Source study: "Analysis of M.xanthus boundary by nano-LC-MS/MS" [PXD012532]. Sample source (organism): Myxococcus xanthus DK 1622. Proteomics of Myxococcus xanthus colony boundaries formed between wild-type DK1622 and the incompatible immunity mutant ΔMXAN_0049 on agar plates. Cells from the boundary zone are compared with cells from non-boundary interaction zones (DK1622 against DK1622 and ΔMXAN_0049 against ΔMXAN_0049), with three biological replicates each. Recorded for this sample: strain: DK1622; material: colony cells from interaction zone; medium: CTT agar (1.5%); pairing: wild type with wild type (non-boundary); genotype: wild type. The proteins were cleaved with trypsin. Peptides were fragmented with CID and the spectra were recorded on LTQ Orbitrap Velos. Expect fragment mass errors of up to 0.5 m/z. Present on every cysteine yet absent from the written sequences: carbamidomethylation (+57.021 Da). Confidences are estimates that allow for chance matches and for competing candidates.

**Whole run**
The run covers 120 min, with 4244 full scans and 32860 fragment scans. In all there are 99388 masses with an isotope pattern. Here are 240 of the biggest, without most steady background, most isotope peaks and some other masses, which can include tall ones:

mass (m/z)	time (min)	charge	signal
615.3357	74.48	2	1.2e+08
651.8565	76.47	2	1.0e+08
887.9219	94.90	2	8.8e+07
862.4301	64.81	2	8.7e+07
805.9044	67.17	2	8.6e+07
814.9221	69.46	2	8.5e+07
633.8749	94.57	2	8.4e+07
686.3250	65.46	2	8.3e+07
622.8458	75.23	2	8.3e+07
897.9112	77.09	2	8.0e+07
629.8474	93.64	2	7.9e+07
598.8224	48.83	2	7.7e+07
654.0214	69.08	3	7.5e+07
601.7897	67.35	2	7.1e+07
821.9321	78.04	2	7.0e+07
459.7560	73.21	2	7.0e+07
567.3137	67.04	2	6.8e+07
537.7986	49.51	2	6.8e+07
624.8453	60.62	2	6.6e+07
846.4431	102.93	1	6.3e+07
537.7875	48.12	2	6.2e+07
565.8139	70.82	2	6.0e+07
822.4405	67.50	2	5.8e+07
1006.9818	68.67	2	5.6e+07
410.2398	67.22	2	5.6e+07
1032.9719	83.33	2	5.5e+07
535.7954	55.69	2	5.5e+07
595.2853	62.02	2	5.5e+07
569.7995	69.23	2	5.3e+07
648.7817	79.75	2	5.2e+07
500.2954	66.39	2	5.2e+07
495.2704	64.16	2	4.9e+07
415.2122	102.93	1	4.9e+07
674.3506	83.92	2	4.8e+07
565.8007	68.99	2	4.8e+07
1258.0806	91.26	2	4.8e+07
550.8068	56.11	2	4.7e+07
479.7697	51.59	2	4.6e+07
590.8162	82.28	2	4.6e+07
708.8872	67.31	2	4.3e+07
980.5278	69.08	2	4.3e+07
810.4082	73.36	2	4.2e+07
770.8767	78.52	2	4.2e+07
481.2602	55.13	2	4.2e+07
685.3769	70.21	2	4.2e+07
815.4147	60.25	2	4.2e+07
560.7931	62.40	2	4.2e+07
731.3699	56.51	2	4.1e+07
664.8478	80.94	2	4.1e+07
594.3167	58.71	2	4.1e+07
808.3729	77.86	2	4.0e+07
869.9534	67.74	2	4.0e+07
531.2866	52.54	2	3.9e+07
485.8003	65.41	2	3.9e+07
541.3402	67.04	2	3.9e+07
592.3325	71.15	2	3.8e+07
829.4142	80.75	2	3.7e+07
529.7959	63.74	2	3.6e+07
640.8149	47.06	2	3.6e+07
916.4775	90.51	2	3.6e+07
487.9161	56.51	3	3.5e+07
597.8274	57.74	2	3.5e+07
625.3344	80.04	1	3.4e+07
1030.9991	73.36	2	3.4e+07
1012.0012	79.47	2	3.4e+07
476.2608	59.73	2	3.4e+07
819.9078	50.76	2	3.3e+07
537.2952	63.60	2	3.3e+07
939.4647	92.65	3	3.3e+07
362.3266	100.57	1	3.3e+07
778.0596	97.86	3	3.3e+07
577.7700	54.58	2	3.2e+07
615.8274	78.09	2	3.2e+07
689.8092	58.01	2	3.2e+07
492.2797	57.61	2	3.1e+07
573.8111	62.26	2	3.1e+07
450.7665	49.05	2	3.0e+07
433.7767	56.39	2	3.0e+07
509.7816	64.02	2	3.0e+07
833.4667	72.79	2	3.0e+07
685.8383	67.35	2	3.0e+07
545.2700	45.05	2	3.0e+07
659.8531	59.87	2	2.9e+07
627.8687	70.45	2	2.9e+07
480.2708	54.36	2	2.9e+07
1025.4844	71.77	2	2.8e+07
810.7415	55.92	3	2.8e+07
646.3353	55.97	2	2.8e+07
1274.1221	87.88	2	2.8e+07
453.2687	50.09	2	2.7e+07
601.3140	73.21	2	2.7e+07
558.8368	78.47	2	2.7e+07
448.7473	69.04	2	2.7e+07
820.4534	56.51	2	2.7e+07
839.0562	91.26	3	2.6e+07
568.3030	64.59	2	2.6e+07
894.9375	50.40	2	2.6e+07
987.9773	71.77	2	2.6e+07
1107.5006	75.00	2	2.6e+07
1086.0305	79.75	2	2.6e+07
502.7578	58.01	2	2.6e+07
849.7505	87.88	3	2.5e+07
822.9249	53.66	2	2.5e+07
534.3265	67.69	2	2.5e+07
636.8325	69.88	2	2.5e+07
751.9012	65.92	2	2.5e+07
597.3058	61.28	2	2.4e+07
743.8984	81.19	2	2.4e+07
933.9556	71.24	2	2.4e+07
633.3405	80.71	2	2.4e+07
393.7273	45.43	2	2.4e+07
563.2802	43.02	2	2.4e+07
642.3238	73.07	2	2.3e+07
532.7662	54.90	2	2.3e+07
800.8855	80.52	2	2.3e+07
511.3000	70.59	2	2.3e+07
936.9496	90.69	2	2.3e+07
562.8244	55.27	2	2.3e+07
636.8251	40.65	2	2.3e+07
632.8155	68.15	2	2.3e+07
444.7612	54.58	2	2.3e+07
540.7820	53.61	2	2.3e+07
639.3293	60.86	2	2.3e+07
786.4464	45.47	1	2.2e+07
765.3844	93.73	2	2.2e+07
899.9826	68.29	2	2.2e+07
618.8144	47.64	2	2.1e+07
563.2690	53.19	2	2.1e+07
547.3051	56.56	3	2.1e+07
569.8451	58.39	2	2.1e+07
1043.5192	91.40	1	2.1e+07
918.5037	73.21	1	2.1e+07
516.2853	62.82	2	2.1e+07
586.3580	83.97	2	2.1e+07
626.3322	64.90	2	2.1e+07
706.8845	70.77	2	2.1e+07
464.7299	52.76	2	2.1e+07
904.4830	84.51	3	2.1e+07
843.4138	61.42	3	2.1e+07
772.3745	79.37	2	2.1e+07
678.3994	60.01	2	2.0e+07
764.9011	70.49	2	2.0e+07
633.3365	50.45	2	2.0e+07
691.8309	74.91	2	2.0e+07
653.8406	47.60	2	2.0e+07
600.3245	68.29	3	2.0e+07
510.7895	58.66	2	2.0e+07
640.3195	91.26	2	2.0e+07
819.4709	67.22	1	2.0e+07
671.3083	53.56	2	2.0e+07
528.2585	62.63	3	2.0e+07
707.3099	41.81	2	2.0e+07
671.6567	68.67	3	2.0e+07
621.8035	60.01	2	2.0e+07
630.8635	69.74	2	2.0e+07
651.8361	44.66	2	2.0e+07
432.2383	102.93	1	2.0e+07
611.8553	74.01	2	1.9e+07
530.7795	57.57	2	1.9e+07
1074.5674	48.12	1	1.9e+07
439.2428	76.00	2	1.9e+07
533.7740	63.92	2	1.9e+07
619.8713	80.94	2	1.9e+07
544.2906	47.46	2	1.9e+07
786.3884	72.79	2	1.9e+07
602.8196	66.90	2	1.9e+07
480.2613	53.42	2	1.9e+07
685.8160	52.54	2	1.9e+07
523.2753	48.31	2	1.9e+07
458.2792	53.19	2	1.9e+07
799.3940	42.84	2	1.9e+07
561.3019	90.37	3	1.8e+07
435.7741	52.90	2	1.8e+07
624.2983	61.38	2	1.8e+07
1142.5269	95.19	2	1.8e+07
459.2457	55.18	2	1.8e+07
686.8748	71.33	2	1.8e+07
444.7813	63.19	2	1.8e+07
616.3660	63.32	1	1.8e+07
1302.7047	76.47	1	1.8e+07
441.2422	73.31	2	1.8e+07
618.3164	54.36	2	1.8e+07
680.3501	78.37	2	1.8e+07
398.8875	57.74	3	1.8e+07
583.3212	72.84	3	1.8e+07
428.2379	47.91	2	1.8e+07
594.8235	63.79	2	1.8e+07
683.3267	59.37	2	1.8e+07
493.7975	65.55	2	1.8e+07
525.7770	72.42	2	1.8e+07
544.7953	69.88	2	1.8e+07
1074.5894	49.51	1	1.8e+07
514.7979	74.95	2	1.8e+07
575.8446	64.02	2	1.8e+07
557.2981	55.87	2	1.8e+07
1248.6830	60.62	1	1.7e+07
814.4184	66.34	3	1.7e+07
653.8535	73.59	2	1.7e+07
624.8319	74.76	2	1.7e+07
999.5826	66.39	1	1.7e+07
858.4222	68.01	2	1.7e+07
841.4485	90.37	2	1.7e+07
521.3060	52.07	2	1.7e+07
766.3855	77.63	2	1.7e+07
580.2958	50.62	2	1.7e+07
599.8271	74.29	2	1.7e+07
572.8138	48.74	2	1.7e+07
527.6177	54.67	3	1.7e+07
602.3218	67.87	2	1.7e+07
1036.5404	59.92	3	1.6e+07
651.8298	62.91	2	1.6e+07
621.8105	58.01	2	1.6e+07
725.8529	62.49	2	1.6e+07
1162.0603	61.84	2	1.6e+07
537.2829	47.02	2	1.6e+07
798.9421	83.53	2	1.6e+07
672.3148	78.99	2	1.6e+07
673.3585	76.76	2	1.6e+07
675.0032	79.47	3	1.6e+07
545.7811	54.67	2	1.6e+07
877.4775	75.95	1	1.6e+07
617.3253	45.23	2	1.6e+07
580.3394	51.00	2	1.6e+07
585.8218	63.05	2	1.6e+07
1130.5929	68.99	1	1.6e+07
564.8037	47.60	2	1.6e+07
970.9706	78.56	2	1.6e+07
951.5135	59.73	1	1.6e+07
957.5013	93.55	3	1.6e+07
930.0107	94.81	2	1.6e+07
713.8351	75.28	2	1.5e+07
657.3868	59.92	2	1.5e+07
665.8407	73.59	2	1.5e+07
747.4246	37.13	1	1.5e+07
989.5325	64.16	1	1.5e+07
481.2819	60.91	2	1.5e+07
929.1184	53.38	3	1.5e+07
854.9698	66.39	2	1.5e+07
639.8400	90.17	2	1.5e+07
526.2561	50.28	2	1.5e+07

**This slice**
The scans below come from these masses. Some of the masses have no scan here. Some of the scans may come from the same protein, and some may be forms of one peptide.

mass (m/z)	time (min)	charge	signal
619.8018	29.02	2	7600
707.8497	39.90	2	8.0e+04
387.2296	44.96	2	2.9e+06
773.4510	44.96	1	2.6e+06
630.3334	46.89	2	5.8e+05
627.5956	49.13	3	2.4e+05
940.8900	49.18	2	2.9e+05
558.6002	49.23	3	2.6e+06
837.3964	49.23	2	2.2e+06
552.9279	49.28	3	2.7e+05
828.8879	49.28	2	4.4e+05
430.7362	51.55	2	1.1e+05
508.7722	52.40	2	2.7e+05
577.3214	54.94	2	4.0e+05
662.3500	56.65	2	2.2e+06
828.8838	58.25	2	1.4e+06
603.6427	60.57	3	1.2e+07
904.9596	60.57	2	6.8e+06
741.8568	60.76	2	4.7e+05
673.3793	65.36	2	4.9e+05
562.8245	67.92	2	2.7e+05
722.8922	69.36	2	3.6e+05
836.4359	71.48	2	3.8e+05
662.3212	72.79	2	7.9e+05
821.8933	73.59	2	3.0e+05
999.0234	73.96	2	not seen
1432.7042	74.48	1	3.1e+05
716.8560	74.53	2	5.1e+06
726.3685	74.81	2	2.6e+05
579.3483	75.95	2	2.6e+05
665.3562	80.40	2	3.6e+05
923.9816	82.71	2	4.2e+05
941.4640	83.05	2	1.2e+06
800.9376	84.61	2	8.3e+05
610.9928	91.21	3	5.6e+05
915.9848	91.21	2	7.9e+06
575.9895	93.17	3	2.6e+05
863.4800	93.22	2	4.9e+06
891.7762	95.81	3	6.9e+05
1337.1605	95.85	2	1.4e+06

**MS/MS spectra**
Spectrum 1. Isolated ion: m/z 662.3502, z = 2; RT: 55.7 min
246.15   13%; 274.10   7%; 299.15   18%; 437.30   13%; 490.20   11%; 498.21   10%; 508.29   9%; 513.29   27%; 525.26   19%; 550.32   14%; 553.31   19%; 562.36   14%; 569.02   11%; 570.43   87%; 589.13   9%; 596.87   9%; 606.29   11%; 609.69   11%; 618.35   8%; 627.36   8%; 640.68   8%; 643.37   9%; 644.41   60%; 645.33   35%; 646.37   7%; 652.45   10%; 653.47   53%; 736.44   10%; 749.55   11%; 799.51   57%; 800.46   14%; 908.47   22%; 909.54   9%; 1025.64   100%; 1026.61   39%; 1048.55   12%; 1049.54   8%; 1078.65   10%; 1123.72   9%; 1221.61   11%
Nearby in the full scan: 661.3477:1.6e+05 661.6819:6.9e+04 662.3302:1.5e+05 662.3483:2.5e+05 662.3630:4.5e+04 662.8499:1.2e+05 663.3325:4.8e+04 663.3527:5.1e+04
Matched peaks:
y2 246.15
y4 490.20
y7 799.51
y9 1025.64
y9^2 513.29
y10^2 570.43
y11^2 606.29
b3 299.15
b5 525.26
b10 1078.65
y11-H2O^2 596.87
b5-NH3 508.29
precursor-H2O^2 653.47
y7 M+1 800.46
y9 M+1 1026.61
Possible identities:
* LANPEPVIEDAR [0.99]

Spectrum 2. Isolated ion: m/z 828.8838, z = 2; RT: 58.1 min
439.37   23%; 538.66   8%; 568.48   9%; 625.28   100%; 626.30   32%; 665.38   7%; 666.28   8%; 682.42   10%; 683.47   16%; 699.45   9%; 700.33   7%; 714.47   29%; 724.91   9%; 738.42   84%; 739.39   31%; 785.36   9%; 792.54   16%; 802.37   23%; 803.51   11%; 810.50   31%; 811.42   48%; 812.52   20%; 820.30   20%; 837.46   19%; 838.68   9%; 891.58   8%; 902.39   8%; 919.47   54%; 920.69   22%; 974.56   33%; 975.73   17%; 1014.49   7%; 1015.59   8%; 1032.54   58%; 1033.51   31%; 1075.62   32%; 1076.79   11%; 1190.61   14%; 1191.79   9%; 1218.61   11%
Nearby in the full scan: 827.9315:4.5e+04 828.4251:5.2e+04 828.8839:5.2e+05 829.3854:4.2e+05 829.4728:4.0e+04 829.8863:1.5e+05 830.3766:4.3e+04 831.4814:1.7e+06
Matched peaks:
y3 439.37
y4 568.48
y5 625.28
y6 738.42
y7 837.46
y8 974.56
y9 1075.62
y9^2 538.66
y10 1190.61
y13^2 724.91
b7 683.47
b9 919.47
b10 1032.54
b12 1218.61
b7-H2O 665.38
b7-NH3 666.28
b8-H2O 802.37
b9-NH3 902.39
b10-H2O 1014.49
b10-NH3 1015.59
a9 891.58
y5 M+1 626.30
y6 M+1 739.39
b8-H2O M+1 803.51
y8 M+1 975.73
b10 M+1 1033.51
y9 M+1 1076.79
y10 M+1 1191.79
Possible identities:
* [Gln->pyro-Glu]-QPGSNDTHVIGEYTR [0.99]

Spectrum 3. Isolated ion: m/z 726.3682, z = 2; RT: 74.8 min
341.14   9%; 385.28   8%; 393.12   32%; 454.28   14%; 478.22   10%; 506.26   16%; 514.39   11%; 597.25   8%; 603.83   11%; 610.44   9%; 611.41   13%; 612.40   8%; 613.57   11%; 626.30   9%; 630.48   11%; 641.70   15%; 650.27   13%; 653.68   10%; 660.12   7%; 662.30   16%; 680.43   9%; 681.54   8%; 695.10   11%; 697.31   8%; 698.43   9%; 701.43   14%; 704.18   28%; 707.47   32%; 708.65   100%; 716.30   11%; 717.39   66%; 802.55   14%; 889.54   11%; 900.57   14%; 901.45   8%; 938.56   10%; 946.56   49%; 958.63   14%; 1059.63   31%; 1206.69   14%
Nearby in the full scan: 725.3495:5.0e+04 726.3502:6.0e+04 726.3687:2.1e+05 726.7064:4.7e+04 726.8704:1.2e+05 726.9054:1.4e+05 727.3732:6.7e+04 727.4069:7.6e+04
Matched peaks:
y5 630.48
y6 701.43
y7 802.55
y8 889.54
y9 946.56
y10 1059.63
y11 1206.69
y11^2 603.83
b3 393.12
b4 506.26
b6 650.27
a4 478.22
precursor-H2O^2 717.39
Possible identities:
* NMFLGSTAENVIR [0.99]

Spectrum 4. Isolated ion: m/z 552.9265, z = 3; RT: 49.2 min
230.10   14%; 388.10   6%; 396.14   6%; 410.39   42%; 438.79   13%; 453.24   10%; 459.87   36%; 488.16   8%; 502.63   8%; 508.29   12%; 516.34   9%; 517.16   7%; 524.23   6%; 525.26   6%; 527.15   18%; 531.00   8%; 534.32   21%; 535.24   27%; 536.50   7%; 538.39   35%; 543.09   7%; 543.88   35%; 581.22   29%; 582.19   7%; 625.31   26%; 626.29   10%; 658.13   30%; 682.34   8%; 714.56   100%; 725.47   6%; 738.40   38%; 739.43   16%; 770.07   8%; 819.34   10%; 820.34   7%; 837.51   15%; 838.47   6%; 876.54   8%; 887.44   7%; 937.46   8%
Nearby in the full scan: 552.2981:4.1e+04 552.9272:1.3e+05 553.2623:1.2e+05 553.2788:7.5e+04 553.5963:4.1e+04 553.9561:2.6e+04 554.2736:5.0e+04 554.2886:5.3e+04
Same neutral mass as scan 2, in a different charge state, but 9 min earlier. The peaks in common include scan 2's y5, y6, y7 and y9^2.
Matched peaks:
y5 625.31
y6 738.40
y7 837.51
y8^2 488.16
y9^2 538.39
b9^2 459.87
b11-H2O^2 536.50
b13-H2O^2 682.34
b8^2 or y7-H2O^2 410.39
y14^3 or b10^2 516.34
y5 M+1 626.29
y6 M+1 739.43
y7 M+1 838.47
Possible identities:
* [Gln->pyro-Glu]-QPGSNDTHVIGEYTR [0.90]

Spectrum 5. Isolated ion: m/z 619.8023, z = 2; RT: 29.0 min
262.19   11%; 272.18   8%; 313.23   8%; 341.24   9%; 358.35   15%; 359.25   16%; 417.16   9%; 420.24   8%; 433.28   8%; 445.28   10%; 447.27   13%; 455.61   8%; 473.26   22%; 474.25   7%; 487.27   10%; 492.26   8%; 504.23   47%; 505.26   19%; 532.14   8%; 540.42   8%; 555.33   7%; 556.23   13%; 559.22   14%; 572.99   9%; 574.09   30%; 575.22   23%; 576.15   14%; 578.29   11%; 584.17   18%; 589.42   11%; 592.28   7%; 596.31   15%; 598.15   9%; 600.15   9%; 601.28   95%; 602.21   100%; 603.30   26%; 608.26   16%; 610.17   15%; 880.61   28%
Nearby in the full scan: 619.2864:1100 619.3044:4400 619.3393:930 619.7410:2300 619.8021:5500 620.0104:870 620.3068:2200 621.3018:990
Matched peaks:
y2 262.19
y4 420.24
y6 608.26
b4 359.25
b5 473.26
y5-NH3 504.23
b4-H2O 341.24
a5 445.28
b5 M+1 474.25
y5-NH3 M+1 505.26
Possible identities:
* SATVNSASTSASR [0.99]

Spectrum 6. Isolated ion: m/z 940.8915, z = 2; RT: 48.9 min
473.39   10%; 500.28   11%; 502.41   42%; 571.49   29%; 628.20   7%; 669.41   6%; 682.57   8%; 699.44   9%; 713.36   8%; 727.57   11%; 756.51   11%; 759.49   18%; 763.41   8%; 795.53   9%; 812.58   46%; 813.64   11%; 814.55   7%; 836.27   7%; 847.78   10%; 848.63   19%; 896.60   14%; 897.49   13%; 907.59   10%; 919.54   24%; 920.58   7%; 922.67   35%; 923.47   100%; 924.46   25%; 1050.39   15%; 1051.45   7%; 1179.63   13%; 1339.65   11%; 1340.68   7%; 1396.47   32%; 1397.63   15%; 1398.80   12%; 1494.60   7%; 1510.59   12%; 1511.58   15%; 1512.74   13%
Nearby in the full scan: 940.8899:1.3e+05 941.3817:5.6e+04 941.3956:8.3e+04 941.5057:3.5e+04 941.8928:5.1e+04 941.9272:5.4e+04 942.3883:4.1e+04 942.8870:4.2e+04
Matched peaks:
y4 500.28
y5 628.20
y6 759.49
y7 919.54
y8 1050.39
y9 1179.63
y10 1339.65
y11 1396.47
y12 1510.59
y13^2 812.58
y14^2 847.78
y7 M+1 920.58
y8 M+1 1051.45
y10 M+1 1340.68
y11 M+1 1397.63
Possible identities:
* VSAINGCEMCMQSHEK [0.99]

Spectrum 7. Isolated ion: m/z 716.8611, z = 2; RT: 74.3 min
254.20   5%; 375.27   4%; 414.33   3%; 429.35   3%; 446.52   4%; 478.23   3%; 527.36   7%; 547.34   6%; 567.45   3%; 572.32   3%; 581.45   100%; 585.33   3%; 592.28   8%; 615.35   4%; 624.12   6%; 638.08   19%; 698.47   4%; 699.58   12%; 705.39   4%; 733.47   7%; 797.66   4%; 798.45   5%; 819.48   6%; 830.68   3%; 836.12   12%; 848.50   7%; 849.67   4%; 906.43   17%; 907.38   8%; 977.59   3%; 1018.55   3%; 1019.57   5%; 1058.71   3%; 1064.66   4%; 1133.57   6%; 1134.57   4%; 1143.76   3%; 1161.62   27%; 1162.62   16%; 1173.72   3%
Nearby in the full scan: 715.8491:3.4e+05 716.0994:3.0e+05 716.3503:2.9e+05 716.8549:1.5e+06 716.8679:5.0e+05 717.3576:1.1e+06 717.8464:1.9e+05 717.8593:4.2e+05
Matched peaks:
y3 375.27
y5 547.34
y6 733.47
y7 848.50
y8 977.59
y9 1064.66
y10 1161.62
y10^2 581.45
y11^2 638.08
b6 585.33
y4-NH3 429.35
b3-H2O 254.20
b6-H2O 567.45
y7 M+1 849.67
y10 M+1 1162.62
Possible identities:
* GTLPSEDWTASLR [0.99]

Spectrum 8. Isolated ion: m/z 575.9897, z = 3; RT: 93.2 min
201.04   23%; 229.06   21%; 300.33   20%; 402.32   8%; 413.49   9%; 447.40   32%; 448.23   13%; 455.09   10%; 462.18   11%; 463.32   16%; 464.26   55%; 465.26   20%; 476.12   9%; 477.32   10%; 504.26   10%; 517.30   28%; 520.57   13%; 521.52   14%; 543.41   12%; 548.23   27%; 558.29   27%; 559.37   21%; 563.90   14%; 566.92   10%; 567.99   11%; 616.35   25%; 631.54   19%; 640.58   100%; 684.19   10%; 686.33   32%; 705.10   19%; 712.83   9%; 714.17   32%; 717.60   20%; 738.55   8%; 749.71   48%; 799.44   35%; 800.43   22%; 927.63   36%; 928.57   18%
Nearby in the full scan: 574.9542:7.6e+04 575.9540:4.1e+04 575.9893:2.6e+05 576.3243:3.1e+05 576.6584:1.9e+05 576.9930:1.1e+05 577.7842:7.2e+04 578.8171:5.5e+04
Matched peaks:
y4 517.30
y5 616.35
y6 717.60
y8 927.63
y8^2 464.26
y12^2 640.58
y13^2 714.17
y14^2 749.71
b2 229.06
b3 300.33
b4 447.40
b7 686.33
b8 799.44
y12-H2O^2 631.54
y13-H2O^2 705.10
a2 201.04
b4 M+1 448.23
b8 M+1 800.43
y8 M+1 928.57
Possible identities:
* DLAFPAALPLTVNVER [0.99]

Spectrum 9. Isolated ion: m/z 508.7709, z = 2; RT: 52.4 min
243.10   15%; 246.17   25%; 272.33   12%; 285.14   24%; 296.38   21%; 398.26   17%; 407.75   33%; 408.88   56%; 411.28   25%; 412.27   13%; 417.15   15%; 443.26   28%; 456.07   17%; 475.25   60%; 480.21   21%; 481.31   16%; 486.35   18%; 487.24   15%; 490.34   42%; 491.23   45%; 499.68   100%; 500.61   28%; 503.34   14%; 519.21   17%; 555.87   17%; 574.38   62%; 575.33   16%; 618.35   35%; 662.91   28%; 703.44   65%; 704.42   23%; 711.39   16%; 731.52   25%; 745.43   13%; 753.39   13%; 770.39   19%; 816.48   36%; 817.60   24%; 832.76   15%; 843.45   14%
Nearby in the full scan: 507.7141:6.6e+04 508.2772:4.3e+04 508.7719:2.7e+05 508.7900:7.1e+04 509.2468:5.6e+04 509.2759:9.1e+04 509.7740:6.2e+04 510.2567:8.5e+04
Matched peaks:
y2 246.17
y4 475.25
y5 574.38
y6 703.44
y7 816.48
y7^2 408.88
b4 443.26
b7-H2O 753.39
precursor-H2O^2 499.68
y5 M+1 575.33
y6 M+1 704.42
y7 M+1 817.60
Possible identities:
* LSIEVDNAR [0.99]

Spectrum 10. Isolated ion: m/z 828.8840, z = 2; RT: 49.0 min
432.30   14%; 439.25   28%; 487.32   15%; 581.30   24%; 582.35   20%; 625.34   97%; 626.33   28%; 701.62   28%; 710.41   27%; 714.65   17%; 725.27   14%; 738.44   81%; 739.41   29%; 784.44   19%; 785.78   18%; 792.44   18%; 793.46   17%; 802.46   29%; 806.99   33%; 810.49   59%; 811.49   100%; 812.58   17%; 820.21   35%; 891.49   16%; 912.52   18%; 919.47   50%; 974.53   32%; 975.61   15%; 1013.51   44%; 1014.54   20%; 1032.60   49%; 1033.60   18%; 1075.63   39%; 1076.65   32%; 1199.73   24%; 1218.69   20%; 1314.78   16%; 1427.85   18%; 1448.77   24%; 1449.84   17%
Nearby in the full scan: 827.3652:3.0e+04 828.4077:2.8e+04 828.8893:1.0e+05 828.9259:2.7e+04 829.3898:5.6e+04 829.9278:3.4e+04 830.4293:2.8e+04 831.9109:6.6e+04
Same precursor as scan 2, but 9 min earlier. Recurring here: that scan's b9, b10, b12, y5, y6, y8 and y9.
Matched peaks:
y5 625.34
y6 738.44
y8 974.53
y9 1075.63
y13 1448.77
b9 919.47
b10 1032.60
b12 1218.69
b8-H2O 802.46
a8 792.44
a9 891.49
y3 or a5 439.25
precursor-H2O^2 820.21
y5 M+1 626.33
y6 M+1 739.41
y8 M+1 975.61
b10 M+1 1033.60
y9 M+1 1076.65
y13 M+1 1449.84
Possible identities:
* [Gln->pyro-Glu]-QPGSNDTHVIGEYTR [0.99]

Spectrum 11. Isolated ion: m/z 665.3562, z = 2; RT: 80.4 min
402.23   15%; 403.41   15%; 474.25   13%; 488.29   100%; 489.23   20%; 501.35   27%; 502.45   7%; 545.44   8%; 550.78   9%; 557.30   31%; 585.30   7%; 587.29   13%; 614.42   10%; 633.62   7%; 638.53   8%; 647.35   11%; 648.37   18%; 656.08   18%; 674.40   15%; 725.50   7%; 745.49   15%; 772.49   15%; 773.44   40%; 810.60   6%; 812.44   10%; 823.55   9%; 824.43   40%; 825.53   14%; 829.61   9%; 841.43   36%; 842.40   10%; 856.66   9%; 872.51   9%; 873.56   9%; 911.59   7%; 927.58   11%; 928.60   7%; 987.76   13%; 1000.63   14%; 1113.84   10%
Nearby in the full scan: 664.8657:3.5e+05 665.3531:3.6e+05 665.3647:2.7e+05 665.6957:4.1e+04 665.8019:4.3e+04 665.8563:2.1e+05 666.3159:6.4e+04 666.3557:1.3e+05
Matched peaks:
y4 474.25
y5 545.44
y6 674.40
y7 773.44
y8 872.51
b6 557.30
b10 927.58
b7-H2O 638.53
b10 M+1 928.60
Possible identities:
* SAIDAVVEAAEVR [0.99]

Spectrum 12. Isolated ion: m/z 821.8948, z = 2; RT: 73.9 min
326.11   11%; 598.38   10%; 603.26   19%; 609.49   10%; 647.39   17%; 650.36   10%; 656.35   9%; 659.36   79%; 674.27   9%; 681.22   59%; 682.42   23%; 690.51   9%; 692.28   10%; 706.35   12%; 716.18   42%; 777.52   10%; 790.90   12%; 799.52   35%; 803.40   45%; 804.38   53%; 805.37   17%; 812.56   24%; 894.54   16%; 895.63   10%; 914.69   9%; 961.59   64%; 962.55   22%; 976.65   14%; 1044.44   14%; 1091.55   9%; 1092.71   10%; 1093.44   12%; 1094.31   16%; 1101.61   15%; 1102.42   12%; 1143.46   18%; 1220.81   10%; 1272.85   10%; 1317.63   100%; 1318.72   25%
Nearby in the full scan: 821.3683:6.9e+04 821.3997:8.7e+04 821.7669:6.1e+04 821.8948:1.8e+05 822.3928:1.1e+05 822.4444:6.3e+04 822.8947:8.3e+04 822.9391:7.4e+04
Matched peaks:
y5 647.39
y8 976.65
y9 1091.55
y10 1220.81
y11 1317.63
y11^2 659.36
y12^2 716.18
b3 326.11
y11-H2O^2 or b6-NH3 650.36
y11 M+1 1318.72
Possible identities:
* DPLPEDTDIETELR [0.90]

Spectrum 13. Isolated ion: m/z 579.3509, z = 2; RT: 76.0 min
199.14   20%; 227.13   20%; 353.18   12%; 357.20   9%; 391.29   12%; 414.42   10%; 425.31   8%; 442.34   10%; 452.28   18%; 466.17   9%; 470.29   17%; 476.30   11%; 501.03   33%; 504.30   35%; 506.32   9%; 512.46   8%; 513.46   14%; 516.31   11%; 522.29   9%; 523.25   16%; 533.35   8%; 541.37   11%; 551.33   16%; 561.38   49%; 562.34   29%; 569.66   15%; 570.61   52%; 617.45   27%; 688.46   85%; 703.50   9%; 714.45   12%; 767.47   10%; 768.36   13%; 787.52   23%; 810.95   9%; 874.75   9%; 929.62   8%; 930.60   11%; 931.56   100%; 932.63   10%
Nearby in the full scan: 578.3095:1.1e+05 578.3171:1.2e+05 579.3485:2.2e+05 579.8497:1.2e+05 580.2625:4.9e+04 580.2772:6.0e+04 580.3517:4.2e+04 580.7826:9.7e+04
Matched peaks:
y4 516.31
y5 617.45
y6 688.46
y7 787.52
y9 931.56
b2 227.13
b5 470.29
b6 541.37
b4-H2O 353.18
b5-H2O 452.28
a2 199.14
a5 442.34
precursor-H2O^2 570.61
y9 M+1 932.63
Possible identities:
* LLGSVATDLIR [0.99]

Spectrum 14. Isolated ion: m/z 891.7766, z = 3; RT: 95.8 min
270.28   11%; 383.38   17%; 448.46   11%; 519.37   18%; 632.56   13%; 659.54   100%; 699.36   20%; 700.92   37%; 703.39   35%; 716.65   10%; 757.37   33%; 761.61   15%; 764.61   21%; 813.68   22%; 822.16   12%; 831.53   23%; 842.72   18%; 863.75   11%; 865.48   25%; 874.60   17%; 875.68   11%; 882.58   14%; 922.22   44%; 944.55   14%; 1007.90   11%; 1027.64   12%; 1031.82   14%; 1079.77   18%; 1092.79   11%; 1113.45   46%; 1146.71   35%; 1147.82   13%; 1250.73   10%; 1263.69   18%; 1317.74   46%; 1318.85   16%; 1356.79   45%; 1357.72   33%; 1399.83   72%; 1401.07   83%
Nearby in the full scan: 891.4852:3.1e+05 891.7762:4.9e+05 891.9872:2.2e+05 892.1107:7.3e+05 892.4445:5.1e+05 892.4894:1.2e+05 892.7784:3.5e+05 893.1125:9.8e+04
Matched peaks:
y11 1317.74
y13^2 764.61
y14^2 822.16
y15^2 865.48
y16^2 922.22
y18^2 1007.90
y20^2 1113.45
b8 831.53
b9 944.55
b11 1146.71
b13 1356.79
y2-H2O 270.28
b6 or y11^2 659.54
b11 M+1 1147.82
y11 M+1 1318.85
b13 M+1 1357.72
Possible identities:
* SITFPLGDISDPLPEDTDIETELR [0.90]

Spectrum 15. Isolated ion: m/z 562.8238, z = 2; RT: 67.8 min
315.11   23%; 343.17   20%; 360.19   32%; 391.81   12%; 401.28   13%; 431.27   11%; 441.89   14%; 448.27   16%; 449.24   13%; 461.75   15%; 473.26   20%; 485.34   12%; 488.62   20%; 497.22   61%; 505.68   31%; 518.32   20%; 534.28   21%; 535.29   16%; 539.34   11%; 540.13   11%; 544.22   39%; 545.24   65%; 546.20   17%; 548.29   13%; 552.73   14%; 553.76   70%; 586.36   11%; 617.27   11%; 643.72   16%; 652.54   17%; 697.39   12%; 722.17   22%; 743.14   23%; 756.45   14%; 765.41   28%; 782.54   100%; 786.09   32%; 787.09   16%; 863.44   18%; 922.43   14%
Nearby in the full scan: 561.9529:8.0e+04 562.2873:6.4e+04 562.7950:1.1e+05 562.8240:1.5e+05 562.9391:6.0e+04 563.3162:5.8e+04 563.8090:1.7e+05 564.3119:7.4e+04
Matched peaks:
y3 360.19
y4 473.26
y5 586.36
y7 782.54
y7^2 391.81
y8^2 448.27
y9^2 505.68
y10^2 534.28
b4 343.17
b6 539.34
b8 765.41
a4 315.11
precursor-H2O^2 553.76
Possible identities:
* GGDLPVLIANR [0.99]

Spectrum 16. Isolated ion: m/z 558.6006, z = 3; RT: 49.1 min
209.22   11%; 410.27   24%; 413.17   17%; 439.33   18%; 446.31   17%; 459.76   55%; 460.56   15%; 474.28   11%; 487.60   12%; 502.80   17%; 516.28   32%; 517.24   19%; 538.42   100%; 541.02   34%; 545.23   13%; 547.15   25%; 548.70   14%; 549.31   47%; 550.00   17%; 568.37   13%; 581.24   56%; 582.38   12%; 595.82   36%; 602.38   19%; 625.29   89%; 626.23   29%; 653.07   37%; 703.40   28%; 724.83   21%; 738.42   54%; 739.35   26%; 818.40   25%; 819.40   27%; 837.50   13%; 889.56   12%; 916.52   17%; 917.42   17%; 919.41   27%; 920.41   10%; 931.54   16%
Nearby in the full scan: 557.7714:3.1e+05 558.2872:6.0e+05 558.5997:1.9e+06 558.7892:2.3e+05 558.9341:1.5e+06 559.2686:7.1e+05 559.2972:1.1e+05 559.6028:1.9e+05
Relative to scan 4, the neutral mass is about 17.02 Da heavier. The peaks in common include scan 4's y5, y6 and y9^2.
Matched peaks:
y3 439.33
y4 568.37
y5 625.29
y6 738.42
y9^2 538.42
y10^2 595.82
y11^2 653.07
y13^2 724.83
b6-H2O 581.24
b9-H2O^2 459.76
b8-H2O^2 or y7-H2O^2 410.27
y14^3 or b10-H2O^2 516.28
b8-H2O or y7-H2O 819.40
y7 or b8 837.50
b6-H2O M+1 582.38
y5 M+1 626.23
y6 M+1 739.35
Possible identities:
* QPGSNDTHVIGEYTR [0.99]

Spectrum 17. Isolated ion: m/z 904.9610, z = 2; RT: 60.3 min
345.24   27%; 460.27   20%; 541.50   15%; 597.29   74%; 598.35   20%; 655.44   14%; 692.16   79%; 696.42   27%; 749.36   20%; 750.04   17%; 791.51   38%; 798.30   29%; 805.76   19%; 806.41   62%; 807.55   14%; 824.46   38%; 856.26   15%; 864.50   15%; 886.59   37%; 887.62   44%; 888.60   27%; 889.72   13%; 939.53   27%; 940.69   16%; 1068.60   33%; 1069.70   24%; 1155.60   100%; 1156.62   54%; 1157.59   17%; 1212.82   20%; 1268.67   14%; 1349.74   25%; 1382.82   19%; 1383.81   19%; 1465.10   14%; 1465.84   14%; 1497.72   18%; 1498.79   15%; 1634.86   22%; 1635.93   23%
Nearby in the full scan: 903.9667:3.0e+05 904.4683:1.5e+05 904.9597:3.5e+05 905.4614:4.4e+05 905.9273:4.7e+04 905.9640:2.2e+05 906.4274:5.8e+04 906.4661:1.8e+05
Matched peaks:
y3 345.24
y4 460.27
y5 597.29
y6 696.42
y7 824.46
y8 939.53
y9 1068.60
y10 1155.60
y11 1268.67
y13 1382.82
y13^2 692.16
y14 1497.72
y14^2 749.36
b6 541.50
b13 1349.74
b16 1634.86
y5 M+1 598.35
y8 M+1 940.69
y9 M+1 1069.70
y10 M+1 1156.62
y13 M+1 1383.81
y14 M+1 1498.79
b16 M+1 1635.93
Possible identities:
* VVLDGGLSEDQVHDAVR [0.99]

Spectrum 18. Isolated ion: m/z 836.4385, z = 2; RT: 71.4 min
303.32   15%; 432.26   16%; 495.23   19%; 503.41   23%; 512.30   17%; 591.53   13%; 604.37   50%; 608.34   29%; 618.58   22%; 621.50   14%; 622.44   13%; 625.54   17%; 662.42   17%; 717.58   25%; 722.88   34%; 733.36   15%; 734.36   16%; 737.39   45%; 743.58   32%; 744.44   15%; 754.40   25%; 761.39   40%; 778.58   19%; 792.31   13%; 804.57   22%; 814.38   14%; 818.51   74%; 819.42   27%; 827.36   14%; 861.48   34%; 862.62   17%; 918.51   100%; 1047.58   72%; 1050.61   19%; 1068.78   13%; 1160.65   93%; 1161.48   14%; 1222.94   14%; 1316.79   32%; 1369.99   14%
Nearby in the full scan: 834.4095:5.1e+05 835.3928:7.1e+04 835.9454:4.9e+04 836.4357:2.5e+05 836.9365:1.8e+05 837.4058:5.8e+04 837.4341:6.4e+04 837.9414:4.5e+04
Matched peaks:
y2 303.32
y3 432.26
y4 503.41
y5 604.37
y6 717.58
y7 804.57
y8 861.48
y9 918.51
y10 1047.58
y11 1160.65
y13 1316.79
y14^2 722.88
b5 512.30
b6 625.54
b7 754.40
b11 1068.78
y12-H2O^2 621.50
b5-NH3 495.23
b6-NH3 608.34
b7-NH3 737.39
b11-H2O 1050.61
precursor-H2O^2 827.36
y8 M+1 862.62
y11 M+1 1161.48
Possible identities:
* NLQGVLEGGSLTAEQR [0.99]

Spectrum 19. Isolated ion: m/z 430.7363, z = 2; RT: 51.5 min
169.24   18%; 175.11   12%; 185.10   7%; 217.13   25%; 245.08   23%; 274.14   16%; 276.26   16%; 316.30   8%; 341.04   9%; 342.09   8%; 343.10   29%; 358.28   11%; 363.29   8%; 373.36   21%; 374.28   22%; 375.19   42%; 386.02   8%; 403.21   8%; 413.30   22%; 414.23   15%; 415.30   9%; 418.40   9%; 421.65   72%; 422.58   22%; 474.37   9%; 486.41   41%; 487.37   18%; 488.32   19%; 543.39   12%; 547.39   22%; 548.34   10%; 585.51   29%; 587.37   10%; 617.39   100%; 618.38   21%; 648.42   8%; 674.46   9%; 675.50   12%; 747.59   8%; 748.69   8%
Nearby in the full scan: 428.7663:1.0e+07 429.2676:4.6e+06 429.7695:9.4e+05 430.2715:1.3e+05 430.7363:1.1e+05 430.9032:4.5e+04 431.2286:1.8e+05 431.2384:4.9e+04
Matched peaks:
y1 175.11
y2 274.14
y3 373.36
y4 486.41
y5 585.51
b2 276.26
b3 375.19
b4 488.32
b5 587.37
precursor-H2O^2 421.65
Possible identities:
* CDVLVVR [0.99]

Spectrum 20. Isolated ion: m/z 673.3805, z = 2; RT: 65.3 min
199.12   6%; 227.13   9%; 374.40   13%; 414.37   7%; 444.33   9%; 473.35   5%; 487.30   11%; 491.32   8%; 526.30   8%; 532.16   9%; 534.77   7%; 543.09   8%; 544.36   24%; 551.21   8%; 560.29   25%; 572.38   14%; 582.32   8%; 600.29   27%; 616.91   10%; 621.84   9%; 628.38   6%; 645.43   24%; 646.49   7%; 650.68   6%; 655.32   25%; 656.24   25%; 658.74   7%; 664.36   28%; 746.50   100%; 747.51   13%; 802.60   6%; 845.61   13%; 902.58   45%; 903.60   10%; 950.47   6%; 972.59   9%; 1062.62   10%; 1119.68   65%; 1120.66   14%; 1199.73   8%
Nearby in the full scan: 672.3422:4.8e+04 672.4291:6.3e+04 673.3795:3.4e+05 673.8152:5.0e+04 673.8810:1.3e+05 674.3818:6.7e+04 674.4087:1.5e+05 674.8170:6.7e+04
Matched peaks:
y4 374.40
y5 487.30
y6 544.36
y7 645.43
y8 746.50
y9 845.61
y10 902.58
y11 1062.62
y11^2 532.16
y12 1119.68
y12^2 560.29
y13^2 616.91
b2 227.13
b4 444.33
b6 600.29
b8 802.60
b10 972.59
b13 1199.73
y6-H2O 526.30
y7-NH3 628.38
y9-H2O^2 414.37
b6-H2O 582.32
a2 199.12
a5 473.35
a6 572.38
precursor-H2O^2 664.36
y7 M+1 646.49
y8 M+1 747.51
y10 M+1 903.60
y12 M+1 1120.66
Possible identities:
* LLGCGVTTGLGAVK [0.99]

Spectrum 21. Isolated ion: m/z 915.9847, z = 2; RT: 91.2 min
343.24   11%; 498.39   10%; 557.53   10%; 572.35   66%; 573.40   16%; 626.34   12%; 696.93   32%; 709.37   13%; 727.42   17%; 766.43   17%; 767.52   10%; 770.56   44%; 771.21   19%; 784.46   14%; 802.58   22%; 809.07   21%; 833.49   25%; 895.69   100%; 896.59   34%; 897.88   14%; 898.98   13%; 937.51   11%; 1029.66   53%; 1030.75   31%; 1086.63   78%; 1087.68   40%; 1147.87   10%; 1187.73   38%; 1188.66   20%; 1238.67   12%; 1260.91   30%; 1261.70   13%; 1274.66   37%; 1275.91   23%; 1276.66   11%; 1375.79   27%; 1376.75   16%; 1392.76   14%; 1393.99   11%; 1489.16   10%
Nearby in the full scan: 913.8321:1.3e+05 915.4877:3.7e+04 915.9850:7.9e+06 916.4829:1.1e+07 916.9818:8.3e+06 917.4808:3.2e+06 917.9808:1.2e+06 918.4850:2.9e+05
Matched peaks:
y7 833.49
y9 1029.66
y10 1086.63
y11 1187.73
y12 1274.66
y13 1375.79
y15^2 809.07
b3 343.24
b5 557.53
b8 802.58
b6-H2O 626.34
b7-H2O 727.42
b8-H2O 784.46
y9 M+1 1030.75
y10 M+1 1087.68
y11 M+1 1188.66
y13 M+1 1376.75
Possible identities:
* TIQLTSTGPVDLMDLAR [0.99]

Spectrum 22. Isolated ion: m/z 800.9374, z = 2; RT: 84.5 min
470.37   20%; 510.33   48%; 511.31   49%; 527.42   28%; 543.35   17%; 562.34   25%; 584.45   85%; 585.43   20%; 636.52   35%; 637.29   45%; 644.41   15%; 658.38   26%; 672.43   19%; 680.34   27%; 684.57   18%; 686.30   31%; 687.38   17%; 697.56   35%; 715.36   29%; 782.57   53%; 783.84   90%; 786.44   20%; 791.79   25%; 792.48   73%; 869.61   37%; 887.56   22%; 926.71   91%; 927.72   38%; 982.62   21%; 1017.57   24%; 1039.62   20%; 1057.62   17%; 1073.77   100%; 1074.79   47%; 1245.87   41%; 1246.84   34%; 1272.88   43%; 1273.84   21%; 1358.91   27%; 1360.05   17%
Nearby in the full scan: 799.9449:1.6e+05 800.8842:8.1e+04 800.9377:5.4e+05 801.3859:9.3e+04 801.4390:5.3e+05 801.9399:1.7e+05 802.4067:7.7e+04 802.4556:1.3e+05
Matched peaks: nothing assigned
Possible identities: none found

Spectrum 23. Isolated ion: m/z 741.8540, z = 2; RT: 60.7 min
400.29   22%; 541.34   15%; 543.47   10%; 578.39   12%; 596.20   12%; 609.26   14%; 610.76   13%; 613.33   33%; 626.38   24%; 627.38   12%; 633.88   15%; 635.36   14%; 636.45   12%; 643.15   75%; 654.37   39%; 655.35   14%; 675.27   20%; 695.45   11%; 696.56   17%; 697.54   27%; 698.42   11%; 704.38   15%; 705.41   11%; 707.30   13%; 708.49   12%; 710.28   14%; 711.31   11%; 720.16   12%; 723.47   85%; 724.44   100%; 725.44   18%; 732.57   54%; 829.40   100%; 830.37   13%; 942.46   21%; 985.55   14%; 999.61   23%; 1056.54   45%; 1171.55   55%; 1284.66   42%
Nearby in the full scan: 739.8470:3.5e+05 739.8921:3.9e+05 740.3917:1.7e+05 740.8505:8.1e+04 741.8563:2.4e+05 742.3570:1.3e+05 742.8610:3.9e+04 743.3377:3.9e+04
Against scan 17, this peptide measures about 326.21 Da lighter. Recurring here: scan 17's b6. Moved by the same mass: scan 17's y8 to 613.33 (y5 here), y10 to 829.40 (y7 here), y11 to 942.46 (y8 here), y13 to 1056.54 (y10 here), y14 to 1171.55 (y11 here).
Matched peaks:
y5 613.33
y7 829.40
y8 942.46
y9 999.61
y10 1056.54
y11 1171.55
y12 1284.66
y12^2 643.15
b6 541.34
b7 654.37
b10 985.55
y5-NH3 596.20
y12-H2O^2 633.88
b8-H2O 723.47
precursor-H2O^2 732.57
b7 M+1 655.35
y7 M+1 830.37
Possible identities:
* VVLDGGLSEDQVHD [0.99]

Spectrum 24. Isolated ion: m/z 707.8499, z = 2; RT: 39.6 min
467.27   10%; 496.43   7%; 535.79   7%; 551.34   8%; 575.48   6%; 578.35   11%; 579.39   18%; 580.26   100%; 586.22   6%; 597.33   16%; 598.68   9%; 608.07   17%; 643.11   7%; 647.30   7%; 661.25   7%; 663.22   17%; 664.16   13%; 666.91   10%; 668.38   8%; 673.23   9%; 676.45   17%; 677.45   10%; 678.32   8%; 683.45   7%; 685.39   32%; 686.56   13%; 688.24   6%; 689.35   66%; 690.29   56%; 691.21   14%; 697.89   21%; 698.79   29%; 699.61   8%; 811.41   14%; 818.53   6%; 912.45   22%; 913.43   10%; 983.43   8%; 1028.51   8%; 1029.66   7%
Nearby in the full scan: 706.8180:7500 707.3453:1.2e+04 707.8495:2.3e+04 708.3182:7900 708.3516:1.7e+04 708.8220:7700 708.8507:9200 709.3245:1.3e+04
Matched peaks:
y4 496.43
y5 597.33
y7 811.41
y8 912.45
y9 983.43
y10^2 535.79
y12^2 608.07
b9 818.53
y5-NH3 580.26
b7-H2O 586.22
b8-H2O 685.39
y11^2 or y5-H2O 579.39
precursor-H2O^2 698.79
b8-H2O M+1 686.56
y8 M+1 913.43
Possible identities:
* AEGSSATVDTHIAR [0.99]

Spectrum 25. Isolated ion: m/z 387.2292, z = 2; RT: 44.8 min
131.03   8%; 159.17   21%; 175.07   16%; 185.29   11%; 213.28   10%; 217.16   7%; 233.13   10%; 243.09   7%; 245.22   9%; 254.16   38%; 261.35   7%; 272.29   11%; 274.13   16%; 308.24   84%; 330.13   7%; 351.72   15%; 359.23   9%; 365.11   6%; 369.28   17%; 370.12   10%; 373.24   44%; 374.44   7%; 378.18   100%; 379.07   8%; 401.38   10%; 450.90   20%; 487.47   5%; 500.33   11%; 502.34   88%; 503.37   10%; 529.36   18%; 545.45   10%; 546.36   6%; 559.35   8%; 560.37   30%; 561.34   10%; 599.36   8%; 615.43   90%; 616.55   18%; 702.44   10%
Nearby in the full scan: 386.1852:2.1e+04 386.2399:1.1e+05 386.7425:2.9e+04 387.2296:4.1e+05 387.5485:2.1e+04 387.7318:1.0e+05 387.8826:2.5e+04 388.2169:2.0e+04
Matched peaks:
y1 175.07
y2 274.13
y3 373.24
y4 502.34
y5 615.43
y5^2 308.24
y6 702.44
y6^2 351.72
b2 159.17
b3 272.29
b4 401.38
b5 500.33
b6 599.36
b3-H2O 254.16
a2 131.03
precursor-H2O^2 378.18
y4 M+1 503.37
y5 M+1 616.55
Possible identities:
* ASLEVVR [0.99]

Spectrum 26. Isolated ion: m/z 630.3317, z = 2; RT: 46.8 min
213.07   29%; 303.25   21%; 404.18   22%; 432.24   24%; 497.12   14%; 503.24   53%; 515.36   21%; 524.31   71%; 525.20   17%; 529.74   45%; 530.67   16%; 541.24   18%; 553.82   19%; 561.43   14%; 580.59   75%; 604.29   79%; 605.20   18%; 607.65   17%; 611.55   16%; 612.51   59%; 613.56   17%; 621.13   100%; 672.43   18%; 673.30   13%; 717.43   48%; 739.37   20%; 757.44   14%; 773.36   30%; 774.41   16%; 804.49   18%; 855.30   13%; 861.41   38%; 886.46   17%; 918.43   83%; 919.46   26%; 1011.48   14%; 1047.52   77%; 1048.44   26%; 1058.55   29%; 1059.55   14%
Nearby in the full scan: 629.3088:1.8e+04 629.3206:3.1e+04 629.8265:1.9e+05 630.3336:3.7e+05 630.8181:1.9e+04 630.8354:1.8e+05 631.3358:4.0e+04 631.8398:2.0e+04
Relative to scan 18, the neutral mass is about 412.21 Da lighter. The peaks in common include scan 18's y3, y4, y5, y6, y7, y8, y9 and y10. Moved by the same mass: scan 18's b6 to 213.07 (b2 here).
Matched peaks:
y2 303.25
y3 432.24
y4 503.24
y5 604.29
y6 717.43
y7 804.49
y8 861.41
y9 918.43
y10 1047.52
y10^2 524.31
b2 213.07
b8 757.44
b8-H2O 739.37
y10-H2O^2 or a6 515.36
precursor-H2O^2 621.13
y5 M+1 605.20
y9 M+1 919.46
y10 M+1 1048.44
Possible identities:
* VLEGGSLTAEQR [0.99]

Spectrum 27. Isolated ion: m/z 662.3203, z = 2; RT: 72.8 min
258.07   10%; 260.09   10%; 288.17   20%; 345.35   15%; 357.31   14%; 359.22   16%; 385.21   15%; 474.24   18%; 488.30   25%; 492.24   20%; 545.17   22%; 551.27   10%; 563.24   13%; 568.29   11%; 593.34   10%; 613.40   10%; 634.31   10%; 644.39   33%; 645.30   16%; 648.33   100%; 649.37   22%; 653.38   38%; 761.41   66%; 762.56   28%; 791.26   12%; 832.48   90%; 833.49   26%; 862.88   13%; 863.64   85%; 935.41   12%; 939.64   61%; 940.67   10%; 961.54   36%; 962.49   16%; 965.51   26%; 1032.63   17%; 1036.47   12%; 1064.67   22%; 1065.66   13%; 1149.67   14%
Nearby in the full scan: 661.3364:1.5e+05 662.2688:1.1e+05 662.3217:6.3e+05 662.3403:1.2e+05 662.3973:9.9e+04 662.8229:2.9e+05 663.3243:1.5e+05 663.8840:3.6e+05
Matched peaks:
y2 288.17
y3 359.22
y4 488.30
y5 648.33
y6 761.41
y7 832.48
y8 961.54
y9 1032.63
b5 492.24
b6 563.24
b9 965.51
b10 1036.47
b11 1149.67
b5-H2O 474.24
b6-H2O 545.17
precursor-H2O^2 653.38
y5 M+1 649.37
y6 M+1 762.56
y7 M+1 833.49
y8 M+1 962.49
Possible identities:
* FGSAEALCEALR [0.99]

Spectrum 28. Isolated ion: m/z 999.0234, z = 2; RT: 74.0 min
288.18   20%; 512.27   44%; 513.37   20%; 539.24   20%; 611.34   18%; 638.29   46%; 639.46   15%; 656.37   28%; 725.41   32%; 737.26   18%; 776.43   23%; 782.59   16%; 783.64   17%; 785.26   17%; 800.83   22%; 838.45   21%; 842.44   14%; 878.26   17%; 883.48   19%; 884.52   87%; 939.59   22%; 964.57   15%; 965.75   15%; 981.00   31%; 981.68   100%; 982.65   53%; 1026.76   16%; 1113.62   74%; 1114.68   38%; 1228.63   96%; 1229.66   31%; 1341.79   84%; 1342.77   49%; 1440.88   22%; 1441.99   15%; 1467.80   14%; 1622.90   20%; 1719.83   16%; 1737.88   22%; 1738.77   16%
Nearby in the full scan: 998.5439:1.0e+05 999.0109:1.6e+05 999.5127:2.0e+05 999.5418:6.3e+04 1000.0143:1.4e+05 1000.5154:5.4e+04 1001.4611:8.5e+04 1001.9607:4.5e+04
Matched peaks:
y4 512.27
y5 611.34
y6 725.41
y7 838.45
y8 939.59
y9 1026.76
y10 1113.62
y11 1228.63
y12 1341.79
y13 1440.88
y14^2 785.26
y15^2 842.44
y16^2 878.26
b6 656.37
b8 884.52
b15 1622.90
b16 1737.88
b5-H2O 539.24
b6-H2O 638.29
b14-H2O 1467.80
b16-H2O 1719.83
y4 M+1 513.37
b6-H2O M+1 639.46
y10 M+1 1114.68
y11 M+1 1229.66
y12 M+1 1342.77
y13 M+1 1441.99
b16 M+1 1738.77
Possible identities:
* ELADQVIDSSTLNVHDLK [0.90]

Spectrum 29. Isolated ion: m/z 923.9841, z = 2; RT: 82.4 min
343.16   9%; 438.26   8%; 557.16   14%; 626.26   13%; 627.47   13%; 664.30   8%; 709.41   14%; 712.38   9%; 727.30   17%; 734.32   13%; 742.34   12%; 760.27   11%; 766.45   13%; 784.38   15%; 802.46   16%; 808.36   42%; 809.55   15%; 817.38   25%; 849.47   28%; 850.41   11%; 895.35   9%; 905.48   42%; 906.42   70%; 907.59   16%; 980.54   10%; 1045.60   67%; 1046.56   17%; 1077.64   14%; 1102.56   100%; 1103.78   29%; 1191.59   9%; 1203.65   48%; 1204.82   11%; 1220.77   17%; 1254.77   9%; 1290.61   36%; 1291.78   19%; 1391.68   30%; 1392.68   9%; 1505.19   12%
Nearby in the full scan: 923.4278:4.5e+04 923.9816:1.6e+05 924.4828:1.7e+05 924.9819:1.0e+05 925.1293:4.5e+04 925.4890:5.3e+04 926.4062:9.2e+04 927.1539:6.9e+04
Relative to scan 21, this peptide measures about 16.00 Da heavier. Shared peaks include scan 21's b3 and b8. Shifted by that mass: scan 21's y7 to 849.47, y9 to 1045.60, y10 to 1102.56, y11 to 1203.65, y12 to 1290.61.
Matched peaks:
y6 734.32
y7 849.47
y9 1045.60
y10 1102.56
y11 1203.65
y12 1290.61
y13 1391.68
y15^2 817.38
b3 343.16
b8 802.46
b4-H2O 438.26
b6-H2O 626.26
b7-H2O 727.30
b8-H2O 784.38
b10-H2O 980.54
y7 M+1 850.41
y9 M+1 1046.56
y11 M+1 1204.82
y12 M+1 1291.78
y13 M+1 1392.68
Possible identities:
* TIQLTSTGPVDLM[Oxidation]DLAR [0.99]

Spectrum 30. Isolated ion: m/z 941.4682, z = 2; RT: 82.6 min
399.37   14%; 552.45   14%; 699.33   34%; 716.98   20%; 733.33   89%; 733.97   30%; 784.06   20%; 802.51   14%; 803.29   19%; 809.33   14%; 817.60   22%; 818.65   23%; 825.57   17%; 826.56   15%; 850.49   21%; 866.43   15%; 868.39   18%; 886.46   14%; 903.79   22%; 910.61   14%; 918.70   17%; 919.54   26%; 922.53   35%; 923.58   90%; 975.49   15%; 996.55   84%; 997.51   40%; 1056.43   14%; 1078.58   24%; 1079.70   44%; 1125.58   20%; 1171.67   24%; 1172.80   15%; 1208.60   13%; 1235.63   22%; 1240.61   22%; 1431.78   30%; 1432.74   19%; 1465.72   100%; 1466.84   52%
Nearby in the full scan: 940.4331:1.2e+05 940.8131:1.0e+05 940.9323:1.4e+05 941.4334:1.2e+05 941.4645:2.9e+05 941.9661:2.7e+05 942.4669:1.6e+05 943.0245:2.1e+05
Matched peaks:
y4 552.45
y5 699.33
y8 996.55
y9 1125.58
y10 1240.61
y12 1465.72
y12^2 733.33
y13^2 784.06
b8 886.46
b13 1431.78
y14-H2O^2 825.57
b4-H2O 399.37
b8-H2O 868.39
y8 M+1 997.51
b13 M+1 1432.74
y12 M+1 1466.84
Possible identities:
* LTTTPQDEPSIFTFER [0.99]

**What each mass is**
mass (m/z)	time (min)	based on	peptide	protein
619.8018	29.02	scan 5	SATVNSASTSASR	PDZ domain-containing protein (Q1DEG3)
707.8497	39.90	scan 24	AEGSSATVDTHIAR	Universal stress family protein (Q1D256)
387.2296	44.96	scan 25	ASLEVVR	ahpD
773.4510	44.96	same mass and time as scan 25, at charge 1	ASLEVVR	ahpD
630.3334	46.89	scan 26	VLEGGSLTAEQR	ahpD
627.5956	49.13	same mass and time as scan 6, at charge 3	VSAINGCEMCMQSHEK	ahpD
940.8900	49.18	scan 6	VSAINGCEMCMQSHEK	ahpD
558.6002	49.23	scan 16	QPGSNDTHVIGEYTR	Lipoprotein (Q1CYN2)
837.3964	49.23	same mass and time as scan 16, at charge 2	QPGSNDTHVIGEYTR	Lipoprotein (Q1CYN2)
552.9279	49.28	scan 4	[Gln->pyro-Glu]-QPGSNDTHVIGEYTR	Lipoprotein (Q1CYN2)
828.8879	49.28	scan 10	[Gln->pyro-Glu]-QPGSNDTHVIGEYTR	Lipoprotein (Q1CYN2)
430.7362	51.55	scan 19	CDVLVVR	Universal stress family protein (Q1D256)
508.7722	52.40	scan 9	LSIEVDNAR	tig
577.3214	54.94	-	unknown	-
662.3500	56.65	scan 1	LANPEPVIEDAR	ahpD
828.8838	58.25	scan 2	[Gln->pyro-Glu]-QPGSNDTHVIGEYTR	Lipoprotein (Q1CYN2)
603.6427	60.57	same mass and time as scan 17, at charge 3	VVLDGGLSEDQVHDAVR	ahpD
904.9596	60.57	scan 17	VVLDGGLSEDQVHDAVR	ahpD
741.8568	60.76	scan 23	VVLDGGLSEDQVHD	ahpD
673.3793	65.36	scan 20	LLGCGVTTGLGAVK	S-(hydroxymethyl)glutathione dehydrogenase (Q1CWL6)
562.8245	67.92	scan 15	GGDLPVLIANR	Universal stress family protein (Q1D256)
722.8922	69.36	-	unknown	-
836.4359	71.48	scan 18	NLQGVLEGGSLTAEQR	ahpD
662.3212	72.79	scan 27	FGSAEALCEALR	Serine/threonine kinase family protein (Q1D479)
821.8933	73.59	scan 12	DPLPEDTDIETELR	Lipoprotein (Q1CYN2)
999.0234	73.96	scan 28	ELADQVIDSSTLNVHDLK	MXAN_6564
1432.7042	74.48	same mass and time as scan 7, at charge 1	GTLPSEDWTASLR	Lipoprotein (Q1CYN2)
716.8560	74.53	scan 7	GTLPSEDWTASLR	Lipoprotein (Q1CYN2)
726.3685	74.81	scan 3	NMFLGSTAENVIR	Universal stress family protein (Q1D256)
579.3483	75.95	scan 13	LLGSVATDLIR	Universal stress family protein (Q1D256)
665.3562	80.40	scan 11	SAIDAVVEAAEVR	Efflux transporter, HAE1 family, inner membrane component (Q1D2D6)
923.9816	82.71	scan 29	TIQLTSTGPVDLM[Oxidation]DLAR	Lipoprotein (Q1CYN2)
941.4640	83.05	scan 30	LTTTPQDEPSIFTFER	Serine/threonine kinase family protein (Q1D479)
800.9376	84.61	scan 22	unknown	-
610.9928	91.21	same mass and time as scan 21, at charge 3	TIQLTSTGPVDLMDLAR	Lipoprotein (Q1CYN2)
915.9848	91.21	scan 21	TIQLTSTGPVDLMDLAR	Lipoprotein (Q1CYN2)
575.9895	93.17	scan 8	DLAFPAALPLTVNVER	Lipoprotein (Q1CYN2)
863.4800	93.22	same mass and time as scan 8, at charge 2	DLAFPAALPLTVNVER	Lipoprotein (Q1CYN2)
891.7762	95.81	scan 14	SITFPLGDISDPLPEDTDIETELR	Lipoprotein (Q1CYN2)
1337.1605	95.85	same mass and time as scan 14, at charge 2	SITFPLGDISDPLPEDTDIETELR	Lipoprotein (Q1CYN2)

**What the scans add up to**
- Scans 1, 6, 17, 18, 23, 25 and 26: 7 peptides of Alkyl hydroperoxide reductase AhpD (ahpD, Q1DC08). These scans cover residues 2-8, 21-36, 64-75 and 128-160 of its 174 residues.
- Scans 2, 4, 7, 8, 10, 12, 14, 16, 21 and 29: 6 peptides of Lipoprotein (MXAN_6367, Q1CYN2). These scans cover residues 40-79, 103-117, 125-141 and 153-165 of its 181 residues.
- Scans 3, 13, 15, 19 and 24: 5 peptides of Universal stress family protein (MXAN_5113, Q1D256). These scans cover residues 82-95, 126-149, 276-286 and 290-296 of its 302 residues.
- Scans 27 and 30: 2 peptides of Serine/threonine kinase family protein (MXAN_4371, Q1D479). These scans cover residues 6-21 and 316-327 of its 389 residues.